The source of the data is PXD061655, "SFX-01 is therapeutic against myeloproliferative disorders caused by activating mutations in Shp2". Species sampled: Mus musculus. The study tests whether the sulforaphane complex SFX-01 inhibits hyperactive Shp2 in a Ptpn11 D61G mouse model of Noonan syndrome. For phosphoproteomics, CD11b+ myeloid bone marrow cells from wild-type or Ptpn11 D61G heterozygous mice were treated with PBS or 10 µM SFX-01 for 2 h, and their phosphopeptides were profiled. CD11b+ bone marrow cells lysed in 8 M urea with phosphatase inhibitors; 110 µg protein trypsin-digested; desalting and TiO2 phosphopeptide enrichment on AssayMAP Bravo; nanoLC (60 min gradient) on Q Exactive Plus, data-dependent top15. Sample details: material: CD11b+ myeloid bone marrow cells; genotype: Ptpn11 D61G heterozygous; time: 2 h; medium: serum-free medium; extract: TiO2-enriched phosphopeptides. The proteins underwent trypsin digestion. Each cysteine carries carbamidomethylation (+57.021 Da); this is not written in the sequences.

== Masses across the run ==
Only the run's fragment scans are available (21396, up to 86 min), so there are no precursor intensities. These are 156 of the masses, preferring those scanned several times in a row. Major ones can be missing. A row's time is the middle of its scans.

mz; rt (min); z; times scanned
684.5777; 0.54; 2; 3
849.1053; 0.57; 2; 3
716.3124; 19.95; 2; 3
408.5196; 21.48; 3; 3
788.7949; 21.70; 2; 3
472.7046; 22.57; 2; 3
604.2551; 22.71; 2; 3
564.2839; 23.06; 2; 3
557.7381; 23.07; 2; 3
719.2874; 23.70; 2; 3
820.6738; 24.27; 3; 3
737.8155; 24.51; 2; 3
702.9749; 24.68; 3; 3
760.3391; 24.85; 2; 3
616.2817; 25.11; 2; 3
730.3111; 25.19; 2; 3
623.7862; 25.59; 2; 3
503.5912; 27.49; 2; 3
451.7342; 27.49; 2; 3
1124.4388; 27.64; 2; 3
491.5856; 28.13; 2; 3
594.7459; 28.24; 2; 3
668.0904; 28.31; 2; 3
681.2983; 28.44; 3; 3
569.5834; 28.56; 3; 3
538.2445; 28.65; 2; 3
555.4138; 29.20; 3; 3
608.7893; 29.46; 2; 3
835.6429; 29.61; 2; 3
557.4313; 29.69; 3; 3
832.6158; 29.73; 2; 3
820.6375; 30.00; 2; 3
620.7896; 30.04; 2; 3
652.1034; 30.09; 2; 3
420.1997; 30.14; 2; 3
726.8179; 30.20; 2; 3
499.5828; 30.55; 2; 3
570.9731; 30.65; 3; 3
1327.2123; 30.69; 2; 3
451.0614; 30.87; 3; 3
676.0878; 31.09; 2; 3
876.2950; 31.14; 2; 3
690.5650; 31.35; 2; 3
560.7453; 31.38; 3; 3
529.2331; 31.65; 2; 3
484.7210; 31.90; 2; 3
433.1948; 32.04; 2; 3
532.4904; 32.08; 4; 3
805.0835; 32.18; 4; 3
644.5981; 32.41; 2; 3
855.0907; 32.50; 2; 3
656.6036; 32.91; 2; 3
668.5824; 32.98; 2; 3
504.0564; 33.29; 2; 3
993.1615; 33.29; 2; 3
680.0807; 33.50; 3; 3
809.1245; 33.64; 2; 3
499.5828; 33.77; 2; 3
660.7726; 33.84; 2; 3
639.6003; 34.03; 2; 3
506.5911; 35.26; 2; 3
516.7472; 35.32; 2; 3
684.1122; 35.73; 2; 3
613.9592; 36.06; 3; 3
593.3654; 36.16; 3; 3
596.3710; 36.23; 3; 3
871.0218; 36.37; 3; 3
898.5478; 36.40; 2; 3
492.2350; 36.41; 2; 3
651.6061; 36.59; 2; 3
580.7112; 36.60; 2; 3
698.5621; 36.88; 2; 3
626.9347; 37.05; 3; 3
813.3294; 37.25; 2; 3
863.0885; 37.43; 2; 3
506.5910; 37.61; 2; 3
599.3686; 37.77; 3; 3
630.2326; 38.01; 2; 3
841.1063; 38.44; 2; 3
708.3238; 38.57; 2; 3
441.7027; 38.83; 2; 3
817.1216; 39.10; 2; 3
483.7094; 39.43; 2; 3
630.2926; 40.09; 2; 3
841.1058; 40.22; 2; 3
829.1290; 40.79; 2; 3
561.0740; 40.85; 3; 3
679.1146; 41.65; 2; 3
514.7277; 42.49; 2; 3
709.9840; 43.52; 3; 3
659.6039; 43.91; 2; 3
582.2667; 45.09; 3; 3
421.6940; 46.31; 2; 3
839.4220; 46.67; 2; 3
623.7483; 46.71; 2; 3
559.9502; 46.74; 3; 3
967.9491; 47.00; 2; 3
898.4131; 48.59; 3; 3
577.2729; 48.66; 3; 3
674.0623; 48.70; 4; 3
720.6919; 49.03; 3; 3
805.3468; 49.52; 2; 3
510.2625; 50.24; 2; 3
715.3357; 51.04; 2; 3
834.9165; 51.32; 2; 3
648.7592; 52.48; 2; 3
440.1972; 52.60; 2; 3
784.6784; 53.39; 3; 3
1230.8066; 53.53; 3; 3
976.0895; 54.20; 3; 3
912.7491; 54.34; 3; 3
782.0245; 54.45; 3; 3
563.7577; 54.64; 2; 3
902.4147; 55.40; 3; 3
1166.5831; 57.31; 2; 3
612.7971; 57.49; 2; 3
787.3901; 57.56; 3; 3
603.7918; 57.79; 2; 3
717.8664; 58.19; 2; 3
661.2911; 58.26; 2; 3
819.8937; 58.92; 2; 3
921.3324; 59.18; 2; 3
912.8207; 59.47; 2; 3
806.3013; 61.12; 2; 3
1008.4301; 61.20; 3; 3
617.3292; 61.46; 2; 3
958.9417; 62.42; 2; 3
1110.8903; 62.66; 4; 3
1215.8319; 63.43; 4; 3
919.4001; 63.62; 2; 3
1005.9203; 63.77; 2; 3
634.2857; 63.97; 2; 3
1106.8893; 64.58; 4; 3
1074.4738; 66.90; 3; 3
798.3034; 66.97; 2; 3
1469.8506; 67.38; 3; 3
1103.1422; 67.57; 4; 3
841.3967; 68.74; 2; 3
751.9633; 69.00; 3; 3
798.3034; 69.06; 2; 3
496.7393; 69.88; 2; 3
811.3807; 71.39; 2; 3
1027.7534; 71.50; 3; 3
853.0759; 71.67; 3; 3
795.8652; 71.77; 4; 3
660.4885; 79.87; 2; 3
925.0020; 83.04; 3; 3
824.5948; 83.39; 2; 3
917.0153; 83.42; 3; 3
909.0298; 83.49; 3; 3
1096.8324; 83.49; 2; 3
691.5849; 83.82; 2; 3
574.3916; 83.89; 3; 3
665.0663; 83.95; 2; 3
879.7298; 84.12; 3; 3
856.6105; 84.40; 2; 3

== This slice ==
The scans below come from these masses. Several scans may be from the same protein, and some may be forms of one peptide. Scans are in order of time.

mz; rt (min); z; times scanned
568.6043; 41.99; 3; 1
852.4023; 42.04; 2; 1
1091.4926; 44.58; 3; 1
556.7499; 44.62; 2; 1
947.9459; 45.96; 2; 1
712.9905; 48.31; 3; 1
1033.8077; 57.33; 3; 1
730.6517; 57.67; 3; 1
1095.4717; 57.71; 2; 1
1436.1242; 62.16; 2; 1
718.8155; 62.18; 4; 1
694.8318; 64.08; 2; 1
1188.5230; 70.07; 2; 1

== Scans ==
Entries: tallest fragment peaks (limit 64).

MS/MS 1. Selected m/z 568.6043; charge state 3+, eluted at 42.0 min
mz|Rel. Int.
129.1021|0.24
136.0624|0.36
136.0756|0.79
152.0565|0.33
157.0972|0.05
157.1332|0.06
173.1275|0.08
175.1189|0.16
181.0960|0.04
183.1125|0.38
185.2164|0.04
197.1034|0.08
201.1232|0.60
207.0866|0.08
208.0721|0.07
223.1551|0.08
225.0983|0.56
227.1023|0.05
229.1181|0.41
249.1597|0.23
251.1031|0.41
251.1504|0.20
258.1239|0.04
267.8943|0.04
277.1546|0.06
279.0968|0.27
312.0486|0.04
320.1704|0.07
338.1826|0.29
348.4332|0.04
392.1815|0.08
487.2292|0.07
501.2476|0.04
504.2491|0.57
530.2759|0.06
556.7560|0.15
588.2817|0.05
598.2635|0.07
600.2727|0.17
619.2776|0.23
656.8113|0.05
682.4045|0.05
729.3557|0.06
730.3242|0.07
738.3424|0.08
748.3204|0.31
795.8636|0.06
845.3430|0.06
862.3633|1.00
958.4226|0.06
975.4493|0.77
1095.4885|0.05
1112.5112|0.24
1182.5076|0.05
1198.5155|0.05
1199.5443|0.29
Proposed sequence: IDYLSHLNEDNNTR [high, 99%]
Fragment ions: y1 175.12, y4 504.25, y5 619.28, y6 748.32, y7 862.36, y8 975.45, y9 1112.51, y9²⁺ 556.76, y10 1199.54, y10²⁺ 600.27, y11²⁺ 656.81, y12²⁺ 738.34, y13²⁺ 795.86, b2 229.12, b3 392.18, b6 729.36, y4-NH3 487.23, y7-NH3 845.34, y8-NH3 958.42, y9-NH3 1095.49, y10-NH3 1182.51, a2 201.12, SH-CO internal 197.10, SH-H2O internal 207.09, HL-CO internal 223.16, SH internal 225.10, YL-CO internal 249.16, DY-CO internal 251.10, HL internal 251.15, YL internal 277.15, DY internal 279.10, LSH-H2O internal 320.17, LSH internal 338.18, YLSH internal 501.25, imm. Y 136.08

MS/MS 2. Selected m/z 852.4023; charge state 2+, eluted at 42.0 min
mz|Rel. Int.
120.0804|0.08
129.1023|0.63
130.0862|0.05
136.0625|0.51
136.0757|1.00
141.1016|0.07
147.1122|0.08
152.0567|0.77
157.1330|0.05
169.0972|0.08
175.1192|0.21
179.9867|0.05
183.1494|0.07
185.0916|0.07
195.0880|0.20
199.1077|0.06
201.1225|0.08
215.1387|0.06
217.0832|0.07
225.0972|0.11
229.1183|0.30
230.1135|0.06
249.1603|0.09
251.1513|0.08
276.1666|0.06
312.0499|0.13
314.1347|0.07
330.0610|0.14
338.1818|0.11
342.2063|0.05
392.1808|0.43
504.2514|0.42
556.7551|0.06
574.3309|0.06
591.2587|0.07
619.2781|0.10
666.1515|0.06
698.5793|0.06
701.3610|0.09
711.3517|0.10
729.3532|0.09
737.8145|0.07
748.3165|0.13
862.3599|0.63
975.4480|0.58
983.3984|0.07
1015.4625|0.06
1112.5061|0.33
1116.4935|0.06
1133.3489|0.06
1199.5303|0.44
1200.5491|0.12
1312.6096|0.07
Same neutral mass as scan 1, at another charge and at about the same time. Recurring here: scan 1's y4, y5, y6, y7, y8, y9, y9²⁺ and y10.
Proposed sequence: IDYLSHLNEDNNTR [high, 99%]
Fragment ions: y1 175.12, y2 276.17, y4 504.25, y5 619.28, y6 748.32, y7 862.36, y8 975.45, y9 1112.51, y9²⁺ 556.76, y10 1199.53, y11 1312.61, b2 229.12, b3 392.18, b6 729.35, b10 1200.55, y10-H2O²⁺ 591.26, b6-H2O 711.35, a2 201.12, a6 701.36, SH internal 225.10, HL internal 251.15, LSH internal 338.18, imm. Y 136.08

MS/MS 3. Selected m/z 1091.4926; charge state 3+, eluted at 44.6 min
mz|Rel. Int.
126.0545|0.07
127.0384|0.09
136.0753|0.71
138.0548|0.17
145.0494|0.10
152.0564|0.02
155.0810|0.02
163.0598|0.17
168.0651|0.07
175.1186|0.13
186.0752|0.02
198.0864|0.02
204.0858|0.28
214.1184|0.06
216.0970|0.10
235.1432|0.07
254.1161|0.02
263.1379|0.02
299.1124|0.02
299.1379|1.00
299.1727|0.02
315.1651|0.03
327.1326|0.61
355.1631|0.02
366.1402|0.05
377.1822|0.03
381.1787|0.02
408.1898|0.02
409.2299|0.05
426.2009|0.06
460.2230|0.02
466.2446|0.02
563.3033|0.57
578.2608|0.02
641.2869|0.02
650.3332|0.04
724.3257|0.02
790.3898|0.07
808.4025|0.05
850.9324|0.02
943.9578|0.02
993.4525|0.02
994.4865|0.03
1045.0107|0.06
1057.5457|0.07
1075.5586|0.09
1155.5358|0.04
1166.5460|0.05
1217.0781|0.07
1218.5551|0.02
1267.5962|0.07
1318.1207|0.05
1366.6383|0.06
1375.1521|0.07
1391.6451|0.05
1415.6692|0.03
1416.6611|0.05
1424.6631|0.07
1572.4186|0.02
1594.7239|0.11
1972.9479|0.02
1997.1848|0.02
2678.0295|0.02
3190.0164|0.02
Proposed sequence: YYVNTTTNETTWERPSSS[Phospho]PGISASPGPHR [low, 60%] or YYVNTTTNETTWERPSSSPGIS[Phospho]ASPGPHR [very low, 15%] or YYVNTTTNETTWERPSS[Phospho]SPGISASPGPHR [very low, 10%] or YYVNTTTNETTWERPS[Phospho]SSPGISASPGPHR [very low, 10%]
The peaks do not settle the modification site.
Fragment ions, taking the likeliest candidate: y1 175.12, y3 409.23, y4 466.24, y5 563.30, y6 650.33, y8 808.40, y11 1075.56, b2 327.13, b3 426.20, b5 641.29, y8-H2O 790.39, y11-H2O 1057.55, y17-H3PO4²⁺ 850.93, y18-H3PO4²⁺ 943.96, y19-H3PO4²⁺ 994.49, y20-H3PO4²⁺ 1045.01, y22-H3PO4²⁺ 1166.55, y23-H3PO4²⁺ 1217.08, y24-H3PO4²⁺ 1267.60, y25-H3PO4²⁺ 1318.12, y26-H3PO4²⁺ 1375.15, b3-H2O 408.19, b6-H2O 724.33, a2 299.14, PG internal 155.08, NT-H2O internal 198.09, VN internal 214.12, NT internal 216.10, YV-CO internal 235.14, YV internal 263.14, VNT internal 315.17, YVN internal 377.18, imm. Y 136.08

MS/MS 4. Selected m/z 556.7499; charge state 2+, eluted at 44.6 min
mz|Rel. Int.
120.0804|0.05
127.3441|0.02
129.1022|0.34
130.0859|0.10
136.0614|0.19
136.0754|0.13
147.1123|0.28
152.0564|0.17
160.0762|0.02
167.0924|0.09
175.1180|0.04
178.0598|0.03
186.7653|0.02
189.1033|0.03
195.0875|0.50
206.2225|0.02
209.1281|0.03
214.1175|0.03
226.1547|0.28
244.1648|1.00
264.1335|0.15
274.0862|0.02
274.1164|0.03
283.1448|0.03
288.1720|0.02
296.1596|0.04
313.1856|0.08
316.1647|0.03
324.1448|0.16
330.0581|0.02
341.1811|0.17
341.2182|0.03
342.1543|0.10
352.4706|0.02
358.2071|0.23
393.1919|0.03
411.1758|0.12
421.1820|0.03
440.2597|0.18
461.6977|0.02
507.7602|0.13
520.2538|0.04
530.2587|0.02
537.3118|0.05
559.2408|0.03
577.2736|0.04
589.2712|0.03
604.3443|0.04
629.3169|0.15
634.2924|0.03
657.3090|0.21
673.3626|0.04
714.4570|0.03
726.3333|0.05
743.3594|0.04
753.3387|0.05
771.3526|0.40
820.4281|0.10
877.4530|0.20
Proposed sequence: HGFS[Phospho]FVNPK [high, 99%]
Fragment ions: y1 147.11, y2 244.16, y3 358.21, y5 604.34, b2 195.09, b3 342.15, y1-H2O 129.10, y1-NH3 130.09, y2-H2O 226.15, y3-NH3 341.18, y6-H3PO4 673.36, y6-H2O 753.34, y7-H3PO4 820.43, y8-H3PO4 877.45, b3-H2O 324.14, b4-H3PO4 411.18, b6-H3PO4 657.31, a2 167.09, precursor-H3PO4²⁺ 507.76, VN internal 214.12, imm. F 120.08

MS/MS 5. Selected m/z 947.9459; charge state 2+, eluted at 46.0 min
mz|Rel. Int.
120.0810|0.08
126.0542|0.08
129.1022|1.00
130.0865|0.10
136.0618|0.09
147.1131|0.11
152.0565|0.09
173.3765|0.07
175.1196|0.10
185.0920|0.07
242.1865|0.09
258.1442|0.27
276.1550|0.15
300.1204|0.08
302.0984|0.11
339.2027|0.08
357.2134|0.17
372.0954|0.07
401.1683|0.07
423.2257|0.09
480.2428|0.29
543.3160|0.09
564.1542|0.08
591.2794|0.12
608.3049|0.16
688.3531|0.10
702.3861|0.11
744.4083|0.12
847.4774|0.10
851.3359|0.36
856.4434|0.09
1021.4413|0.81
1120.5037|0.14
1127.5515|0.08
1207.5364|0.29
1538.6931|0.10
Proposed sequence: KLDTTESVGIY[Phospho]QGFEK [high, 99%]
Fragment ions: y1 147.11, y2 276.16, y3 423.23, y4 480.24, y5 608.30, y6 851.34, y8 1021.44, y9 1120.50, y10 1207.54, y13 1538.69, b2 242.19, b3 357.21, b6 688.35, y1-H2O 129.10, y1-NH3 130.09, y2-H2O 258.14, y5-NH3 591.28, b3-H2O 339.20, b8-H2O 856.44, Y[Phospho]Q internal 372.10, imm. F 120.08

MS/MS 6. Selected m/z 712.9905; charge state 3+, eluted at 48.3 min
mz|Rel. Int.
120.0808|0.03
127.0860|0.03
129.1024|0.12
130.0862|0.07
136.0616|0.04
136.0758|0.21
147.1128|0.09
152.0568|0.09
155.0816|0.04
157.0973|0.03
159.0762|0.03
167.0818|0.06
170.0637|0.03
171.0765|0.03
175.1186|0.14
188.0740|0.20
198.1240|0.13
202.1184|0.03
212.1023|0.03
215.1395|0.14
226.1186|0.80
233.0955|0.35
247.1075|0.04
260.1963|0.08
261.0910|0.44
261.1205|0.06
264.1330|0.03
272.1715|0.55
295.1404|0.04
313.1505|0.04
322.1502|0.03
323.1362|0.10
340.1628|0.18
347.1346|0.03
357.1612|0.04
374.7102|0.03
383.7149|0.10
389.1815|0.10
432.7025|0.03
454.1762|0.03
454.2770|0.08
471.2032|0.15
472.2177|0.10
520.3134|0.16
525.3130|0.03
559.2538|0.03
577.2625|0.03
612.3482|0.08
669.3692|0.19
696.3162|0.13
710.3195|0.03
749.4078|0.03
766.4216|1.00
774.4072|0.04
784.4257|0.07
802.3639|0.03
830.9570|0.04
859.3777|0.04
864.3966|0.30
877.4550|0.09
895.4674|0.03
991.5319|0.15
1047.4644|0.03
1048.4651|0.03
Proposed sequence: NPQMPQYTSPQPGSALS[Phospho]PR as its M+1 isotope [high, 99%]
Fragment ions: y1 175.12, y2 272.17, y6 710.32, y8 864.40, y8²⁺ 432.70, b2 212.10, b3 340.16, b4 471.20, b6 696.32, b7 859.38, b9 1047.46, y4-H3PO4 454.28, y5-H3PO4 525.31, y6-H3PO4 612.35, y7-H3PO4 669.37, y8-H3PO4 766.42, y8-H3PO4²⁺ 383.71, y10-H3PO4 991.53, b3-H2O 322.15, b3-NH3 323.14, b4-NH3 454.18, PG-CO internal 127.09, PG internal 155.08, SA internal 159.08, PQ-CO internal 198.12, PQ internal 226.12, SPQ-H2O internal 295.14, SPQ internal 313.15, PQM internal 357.16, PQY internal 389.18, PQYTS internal 577.26, imm. Y 136.08, b9 M+1 1048.47

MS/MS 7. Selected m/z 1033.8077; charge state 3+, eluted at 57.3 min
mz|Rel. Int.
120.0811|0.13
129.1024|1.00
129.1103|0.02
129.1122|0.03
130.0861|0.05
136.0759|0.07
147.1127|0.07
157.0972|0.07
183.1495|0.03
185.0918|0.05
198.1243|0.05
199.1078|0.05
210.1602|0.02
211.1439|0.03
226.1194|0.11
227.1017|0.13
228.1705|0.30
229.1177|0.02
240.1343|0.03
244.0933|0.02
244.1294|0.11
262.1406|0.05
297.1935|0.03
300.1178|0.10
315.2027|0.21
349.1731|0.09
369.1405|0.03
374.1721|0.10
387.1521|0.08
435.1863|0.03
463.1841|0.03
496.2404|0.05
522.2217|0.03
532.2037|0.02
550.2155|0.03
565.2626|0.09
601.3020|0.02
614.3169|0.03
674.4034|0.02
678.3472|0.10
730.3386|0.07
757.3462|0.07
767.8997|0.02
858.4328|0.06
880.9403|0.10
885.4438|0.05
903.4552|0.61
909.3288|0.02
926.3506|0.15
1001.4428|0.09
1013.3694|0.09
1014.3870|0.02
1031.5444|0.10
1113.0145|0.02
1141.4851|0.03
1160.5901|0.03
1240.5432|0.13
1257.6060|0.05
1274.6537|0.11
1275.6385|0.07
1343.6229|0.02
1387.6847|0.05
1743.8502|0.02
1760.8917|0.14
Proposed sequence: VKSPSDYSNFDPEFLNEKPQLS[Phospho]FSDK as its M+1 isotope [high, 99%]
Fragment ions: y1 147.11, y2 262.14, y3 349.17, y4 496.24, y8 1001.44, y9²⁺ 565.26, b2 228.17, b3 315.20, b6 614.32, b11 1240.54, y1-H2O 129.10, y1-NH3 130.09, y2-H2O 244.13, y6-H3PO4 678.35, y8-H3PO4 903.46, y9-H3PO4 1031.54, y10-H3PO4 1160.59, y11-H3PO4 1274.65, y13-H3PO4²⁺ 767.90, y15-H3PO4 1760.89, y15-H3PO4²⁺ 880.94, y23-H3PO4²⁺ 1343.62, b2-H2O 210.16, b2-NH3 211.14, b3-H2O 297.19, SP-CO internal 157.10, SP internal 185.09, PQ-CO internal 198.12, PE-CO internal 199.11, PQ internal 226.12, PE internal 227.10, NE internal 244.09, PSD internal 300.12, PEF internal 374.17, SPSD internal 387.15, PSDY internal 463.18, PSDYS internal 550.22, PEFLN internal 601.30, PEFLNE internal 730.34, imm. F 120.08, imm. Y 136.08

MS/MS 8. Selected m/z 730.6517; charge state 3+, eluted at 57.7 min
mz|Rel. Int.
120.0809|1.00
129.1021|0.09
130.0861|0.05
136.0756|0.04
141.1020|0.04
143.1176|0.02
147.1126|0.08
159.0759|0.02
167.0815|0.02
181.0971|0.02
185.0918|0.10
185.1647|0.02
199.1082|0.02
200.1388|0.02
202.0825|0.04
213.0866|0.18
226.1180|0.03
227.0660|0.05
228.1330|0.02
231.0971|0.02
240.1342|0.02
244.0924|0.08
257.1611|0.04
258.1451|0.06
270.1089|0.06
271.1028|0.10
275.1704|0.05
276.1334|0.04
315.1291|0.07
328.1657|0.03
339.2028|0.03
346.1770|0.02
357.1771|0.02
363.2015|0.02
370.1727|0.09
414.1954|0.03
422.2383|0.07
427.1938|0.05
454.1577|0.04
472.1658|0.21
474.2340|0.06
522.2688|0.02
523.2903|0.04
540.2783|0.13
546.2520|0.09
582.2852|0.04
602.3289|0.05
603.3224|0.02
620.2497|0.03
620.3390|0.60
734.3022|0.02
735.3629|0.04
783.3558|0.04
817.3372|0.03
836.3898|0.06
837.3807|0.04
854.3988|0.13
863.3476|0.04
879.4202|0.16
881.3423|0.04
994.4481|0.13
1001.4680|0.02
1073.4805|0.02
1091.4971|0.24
Proposed sequence: SNS[Phospho]VGIQDAFPDGSDPTFQK [fairly high, 90%] or S[Phospho]NSVGIQDAFPDGSDPTFQK [very low, 5%]
The peaks do not settle the modification site.
Fragment ions, taking the likeliest candidate: y1 147.11, y2 275.17, y3 422.24, y4 523.29, y5 620.34, y6 735.36, y8 879.42, y9 994.45, y10 1091.50, y10²⁺ 546.25, b2 202.08, b8 881.34, y1-H2O 129.10, y1-NH3 130.09, y2-H2O 257.16, y2-NH3 258.15, y5-H2O 602.33, y10-H2O 1073.48, b3-H3PO4 271.10, b4-H3PO4 370.17, b5-H3PO4 427.19, b6-H3PO4 540.28, b6-H2O 620.25, b8-H3PO4 783.36, b9-H3PO4 854.40, b10-H3PO4 1001.47, PT-H2O internal 181.10, PD-CO internal 185.09, PT internal 199.11, PD internal 213.09, QD internal 244.09, PDG internal 270.11, FQ internal 276.13, QDA internal 315.13, PTF-H2O internal 328.17, PTF internal 346.18, IQD internal 357.18, GIQD internal 414.20, PDGSD internal 472.17, PTFQ internal 474.23, imm. F 120.08

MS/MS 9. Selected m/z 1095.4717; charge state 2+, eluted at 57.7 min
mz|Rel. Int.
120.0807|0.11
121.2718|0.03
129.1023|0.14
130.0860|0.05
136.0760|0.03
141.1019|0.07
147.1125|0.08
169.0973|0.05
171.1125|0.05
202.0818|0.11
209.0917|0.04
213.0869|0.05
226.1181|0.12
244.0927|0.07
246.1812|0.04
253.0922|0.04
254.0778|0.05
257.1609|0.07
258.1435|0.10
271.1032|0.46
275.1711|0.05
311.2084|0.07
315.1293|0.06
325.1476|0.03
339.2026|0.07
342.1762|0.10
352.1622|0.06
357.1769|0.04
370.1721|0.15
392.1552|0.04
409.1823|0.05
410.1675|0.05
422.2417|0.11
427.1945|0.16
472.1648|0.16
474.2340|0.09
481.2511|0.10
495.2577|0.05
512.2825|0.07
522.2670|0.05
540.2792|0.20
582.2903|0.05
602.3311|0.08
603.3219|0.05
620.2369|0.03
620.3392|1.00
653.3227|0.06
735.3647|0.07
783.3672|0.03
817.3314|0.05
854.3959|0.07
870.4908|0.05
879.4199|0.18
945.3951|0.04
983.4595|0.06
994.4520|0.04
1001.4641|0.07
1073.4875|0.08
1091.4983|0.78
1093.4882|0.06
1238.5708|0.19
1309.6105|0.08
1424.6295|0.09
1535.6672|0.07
Same neutral mass as scan 8, at another charge and at about the same time. The peaks in common include scan 8's y1, y2, y3, y5, y6, y8, y9 and y10.
Proposed sequence: SNS[Phospho]VGIQDAFPDGSDPTFQK [fairly high, 95%]
Fragment ions: y1 147.11, y2 275.17, y3 422.24, y5 620.34, y6 735.36, y8 879.42, y9 994.45, y10 1091.50, y11 1238.57, y12 1309.61, y13 1424.63, b2 202.08, y1-H2O 129.10, y1-NH3 130.09, y2-H2O 257.16, y2-NH3 258.14, y5-H2O 602.33, y10-H2O 1073.49, y14-NH3 1535.67, b3-H3PO4 271.10, b4-H3PO4 370.17, b5-H3PO4 427.19, b6-H3PO4 540.28, b6-H2O 620.24, b8-H3PO4 783.37, b9-H3PO4 854.40, b10-H3PO4 1001.46, GI internal 171.11, PD internal 213.09, QD internal 244.09, QDA internal 315.13, IQD internal 357.18, PDGSD internal 472.16, PTFQ internal 474.23, imm. F 120.08

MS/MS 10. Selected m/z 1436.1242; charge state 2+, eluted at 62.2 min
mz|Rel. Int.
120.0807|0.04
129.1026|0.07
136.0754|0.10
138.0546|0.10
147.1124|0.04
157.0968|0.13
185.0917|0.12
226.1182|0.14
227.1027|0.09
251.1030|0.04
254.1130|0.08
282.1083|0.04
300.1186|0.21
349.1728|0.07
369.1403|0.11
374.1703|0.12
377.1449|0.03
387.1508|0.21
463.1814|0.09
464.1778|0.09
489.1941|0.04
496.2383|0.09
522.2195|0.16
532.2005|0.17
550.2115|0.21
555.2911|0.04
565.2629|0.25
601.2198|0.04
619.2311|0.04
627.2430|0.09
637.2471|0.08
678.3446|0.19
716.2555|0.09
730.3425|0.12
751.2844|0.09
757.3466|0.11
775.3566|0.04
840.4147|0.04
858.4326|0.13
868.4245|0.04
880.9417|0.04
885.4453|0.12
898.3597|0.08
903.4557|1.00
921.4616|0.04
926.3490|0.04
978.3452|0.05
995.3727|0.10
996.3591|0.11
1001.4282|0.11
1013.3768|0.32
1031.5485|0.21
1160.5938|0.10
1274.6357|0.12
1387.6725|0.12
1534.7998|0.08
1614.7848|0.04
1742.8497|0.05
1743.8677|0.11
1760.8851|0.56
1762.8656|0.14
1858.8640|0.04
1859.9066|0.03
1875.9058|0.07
Proposed sequence: SPSDYSNFDPEFLNEKPQLS[Phospho]FSDK [high, 98%]
Fragment ions: y1 147.11, y3 349.17, y4 496.24, y8 1001.43, y15 1858.86, b2 185.09, b4 387.15, b5 550.21, b6 637.25, b7 751.28, b8 898.36, b9 1013.38, y1-H2O 129.10, y5-H3PO4 565.26, y6-H3PO4 678.34, y8-H3PO4 903.46, y9-H3PO4 1031.55, y10-H3PO4 1160.59, y11-H3PO4 1274.64, y13-H3PO4 1534.80, y13-H2O 1614.78, y15-H3PO4 1760.89, y15-H3PO4²⁺ 880.94, y16-H3PO4 1875.91, b3-H2O 254.11, b4-H2O 369.14, b5-H2O 532.20, b6-H2O 619.23, b9-H2O 995.37, b9-NH3 996.36, a2 157.10, a5 522.22, PQ internal 226.12, PE internal 227.10, YS internal 251.10, PSD-H2O internal 282.11, PSD internal 300.12, PEF internal 374.17, NFD internal 377.14, PSDY internal 463.18, SNFD internal 464.18, FDPE internal 489.19, PEFLNE internal 730.34, imm. F 120.08, imm. Y 136.08

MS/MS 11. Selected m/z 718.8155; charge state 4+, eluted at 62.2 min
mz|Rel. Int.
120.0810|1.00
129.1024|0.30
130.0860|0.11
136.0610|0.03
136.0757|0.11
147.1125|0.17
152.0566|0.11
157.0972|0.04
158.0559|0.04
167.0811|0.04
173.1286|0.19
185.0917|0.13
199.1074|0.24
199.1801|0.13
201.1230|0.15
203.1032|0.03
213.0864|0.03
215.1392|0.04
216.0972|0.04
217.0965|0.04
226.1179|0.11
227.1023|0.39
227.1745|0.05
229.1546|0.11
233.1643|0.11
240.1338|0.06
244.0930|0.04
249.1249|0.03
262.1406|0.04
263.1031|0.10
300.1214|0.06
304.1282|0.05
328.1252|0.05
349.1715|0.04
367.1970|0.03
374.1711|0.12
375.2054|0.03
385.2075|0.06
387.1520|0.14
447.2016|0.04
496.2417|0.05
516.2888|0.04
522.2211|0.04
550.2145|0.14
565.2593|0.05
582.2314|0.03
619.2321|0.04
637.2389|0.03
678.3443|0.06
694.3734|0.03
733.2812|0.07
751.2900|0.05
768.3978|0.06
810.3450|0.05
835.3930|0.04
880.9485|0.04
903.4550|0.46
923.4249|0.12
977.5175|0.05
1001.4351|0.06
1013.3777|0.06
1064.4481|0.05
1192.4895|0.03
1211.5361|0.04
Proposed sequence: SPSDYSNFDPEFLNEKPQLS[Phospho]FSDK as its M+1 isotope [high, 98%]
Fragment ions: y1 147.11, y2 262.14, y3 349.17, y4 496.24, y8 1001.44, y9²⁺ 565.26, b2 185.09, b4 387.15, b5 550.21, b6 637.24, b7 751.29, b9 1013.38, y1-H2O 129.10, y1-NH3 130.09, y6-H3PO4 678.34, y8-H3PO4 903.46, y12-H3PO4²⁺ 694.37, y15-H3PO4²⁺ 880.95, b2-H2O 167.08, b6-H2O 619.23, b7-H2O 733.28, a2 157.10, a5 522.22, PE-CO internal 199.11, DP internal 213.09, NE-CO internal 216.10, PQ internal 226.12, PE internal 227.10, NE internal 244.09, FD internal 263.10, PSD internal 300.12, PEF internal 374.17, FLN internal 375.21, imm. F 120.08, imm. Y 136.08

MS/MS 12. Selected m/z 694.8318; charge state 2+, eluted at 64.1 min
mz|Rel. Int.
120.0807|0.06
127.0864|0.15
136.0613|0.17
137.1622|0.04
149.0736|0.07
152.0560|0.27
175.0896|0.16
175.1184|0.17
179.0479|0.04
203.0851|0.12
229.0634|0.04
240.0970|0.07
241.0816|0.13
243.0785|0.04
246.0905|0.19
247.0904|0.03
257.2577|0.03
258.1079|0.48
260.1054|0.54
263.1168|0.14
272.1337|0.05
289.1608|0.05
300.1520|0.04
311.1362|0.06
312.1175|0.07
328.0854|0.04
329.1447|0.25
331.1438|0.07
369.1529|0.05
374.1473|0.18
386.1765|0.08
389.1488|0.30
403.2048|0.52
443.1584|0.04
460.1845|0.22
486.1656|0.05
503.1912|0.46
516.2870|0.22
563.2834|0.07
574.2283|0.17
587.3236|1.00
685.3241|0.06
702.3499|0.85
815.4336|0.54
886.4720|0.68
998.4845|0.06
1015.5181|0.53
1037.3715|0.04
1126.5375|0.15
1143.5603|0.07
Proposed sequence: [Carbamyl]-AMQEAIDAINNR [fairly high, 85%] or another sequence or form [very low, 15%]
Fragment ions: y1 175.12, y2 289.16, y3 403.20, y4 516.29, y5 587.32, y6 702.35, y7 815.43, y8 886.47, y9 1015.52, b2 246.09, b3 374.15, b4 503.19, b5 574.23, y2-NH3 272.13, y3-NH3 386.18, y6-NH3 685.32, y9-NH3 998.48, y10-NH3 1126.54, y10-H2O²⁺ 563.28, b4-NH3 486.17, QE-H2O internal 240.10, QE internal 258.11, MQ internal 260.11, AID internal 300.15, QEA-H2O internal 311.14, QEA internal 329.14, MQE internal 389.15, MQEA internal 460.18

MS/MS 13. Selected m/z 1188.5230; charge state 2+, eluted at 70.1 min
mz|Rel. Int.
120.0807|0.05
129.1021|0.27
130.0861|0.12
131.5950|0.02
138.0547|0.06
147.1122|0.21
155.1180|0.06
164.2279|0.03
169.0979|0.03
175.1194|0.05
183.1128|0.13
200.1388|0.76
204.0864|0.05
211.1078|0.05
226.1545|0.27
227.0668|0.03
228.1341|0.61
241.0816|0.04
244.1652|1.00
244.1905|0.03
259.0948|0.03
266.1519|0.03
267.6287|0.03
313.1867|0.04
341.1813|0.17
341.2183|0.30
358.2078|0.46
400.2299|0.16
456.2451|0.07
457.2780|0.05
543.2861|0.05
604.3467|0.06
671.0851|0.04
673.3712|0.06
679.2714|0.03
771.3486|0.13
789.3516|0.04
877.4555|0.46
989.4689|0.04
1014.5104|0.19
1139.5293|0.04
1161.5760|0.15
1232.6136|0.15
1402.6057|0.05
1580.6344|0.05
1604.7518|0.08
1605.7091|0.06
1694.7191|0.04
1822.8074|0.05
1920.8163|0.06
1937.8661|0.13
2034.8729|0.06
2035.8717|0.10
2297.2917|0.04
Relative to scan 4, the neutral mass is about 1263.55 Da heavier. Recurring here: scan 4's y1, y2, y3 and y5. Shifted by that mass: that scan's b3 to 1605.71 (b14 here).
Proposed sequence: NLIDSMDQEAFHGFS[Phospho]FVNPK [high, 99%]
Fragment ions: y1 147.11, y2 244.17, y3 358.21, y4 457.28, y5 604.35, y6 771.35, y16 1920.82, b2 228.13, b3 341.22, b4 456.25, b5 543.29, b7 789.35, b14 1605.71, y1-H2O 129.10, y1-NH3 130.09, y2-H2O 226.15, y3-NH3 341.18, y6-H3PO4 673.37, y8-H3PO4 877.46, y9-H3PO4 1014.51, y10-H3PO4 1161.58, y11-H3PO4 1232.61, y14-H3PO4 1604.75, y16-H3PO4 1822.81, y17-H3PO4 1937.87, b2-NH3 211.11, b18-H3PO4 2034.87, a2 200.14, precursor-H3PO4²⁺ 1139.53, imm. F 120.08, b18-H3PO4 M+1 2035.87

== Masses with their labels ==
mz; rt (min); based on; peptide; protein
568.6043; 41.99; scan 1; IDYLSHLNEDNNTR; Cstf3
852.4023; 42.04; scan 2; IDYLSHLNEDNNTR; Cstf3
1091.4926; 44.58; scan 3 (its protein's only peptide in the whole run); YYVNTTTNETTWERPSSS[Phospho]PGISASPGPHR (site uncertain); Gas7 (rests on one peptide)
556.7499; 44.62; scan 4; HGFS[Phospho]FVNPK; Prkcd
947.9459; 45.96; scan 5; KLDTTESVGIY[Phospho]QGFEK; Prkcd
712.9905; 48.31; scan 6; NPQMPQYTSPQPGSALS[Phospho]PR as its M+1 isotope; Arid1a
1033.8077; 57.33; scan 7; VKSPSDYSNFDPEFLNEKPQLS[Phospho]FSDK as its M+1 isotope; Prkcd
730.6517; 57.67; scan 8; SNS[Phospho]VGIQDAFPDGSDPTFQK (site uncertain); Arid1a
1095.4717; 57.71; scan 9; SNS[Phospho]VGIQDAFPDGSDPTFQK; Arid1a
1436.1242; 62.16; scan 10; SPSDYSNFDPEFLNEKPQLS[Phospho]FSDK; Prkcd
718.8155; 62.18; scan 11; SPSDYSNFDPEFLNEKPQLS[Phospho]FSDK as its M+1 isotope; Prkcd
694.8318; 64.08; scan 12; [Carbamyl]-AMQEAIDAINNR; Kif21b
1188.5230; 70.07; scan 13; NLIDSMDQEAFHGFS[Phospho]FVNPK; Prkcd

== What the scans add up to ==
- Scans 4, 5, 7, 10, 11 and 13: 5 peptides of Protein kinase C delta type (Prkcd, P28867). These scans cover residues 301-316 and 622-667 of its 674 residues.
- Scans 6, 8 and 9: 2 peptides of AT-rich interactive domain-containing protein 1A (Arid1a, A2BH40). These scans cover residues 757-775 and 1183-1202 of its 2283 residues.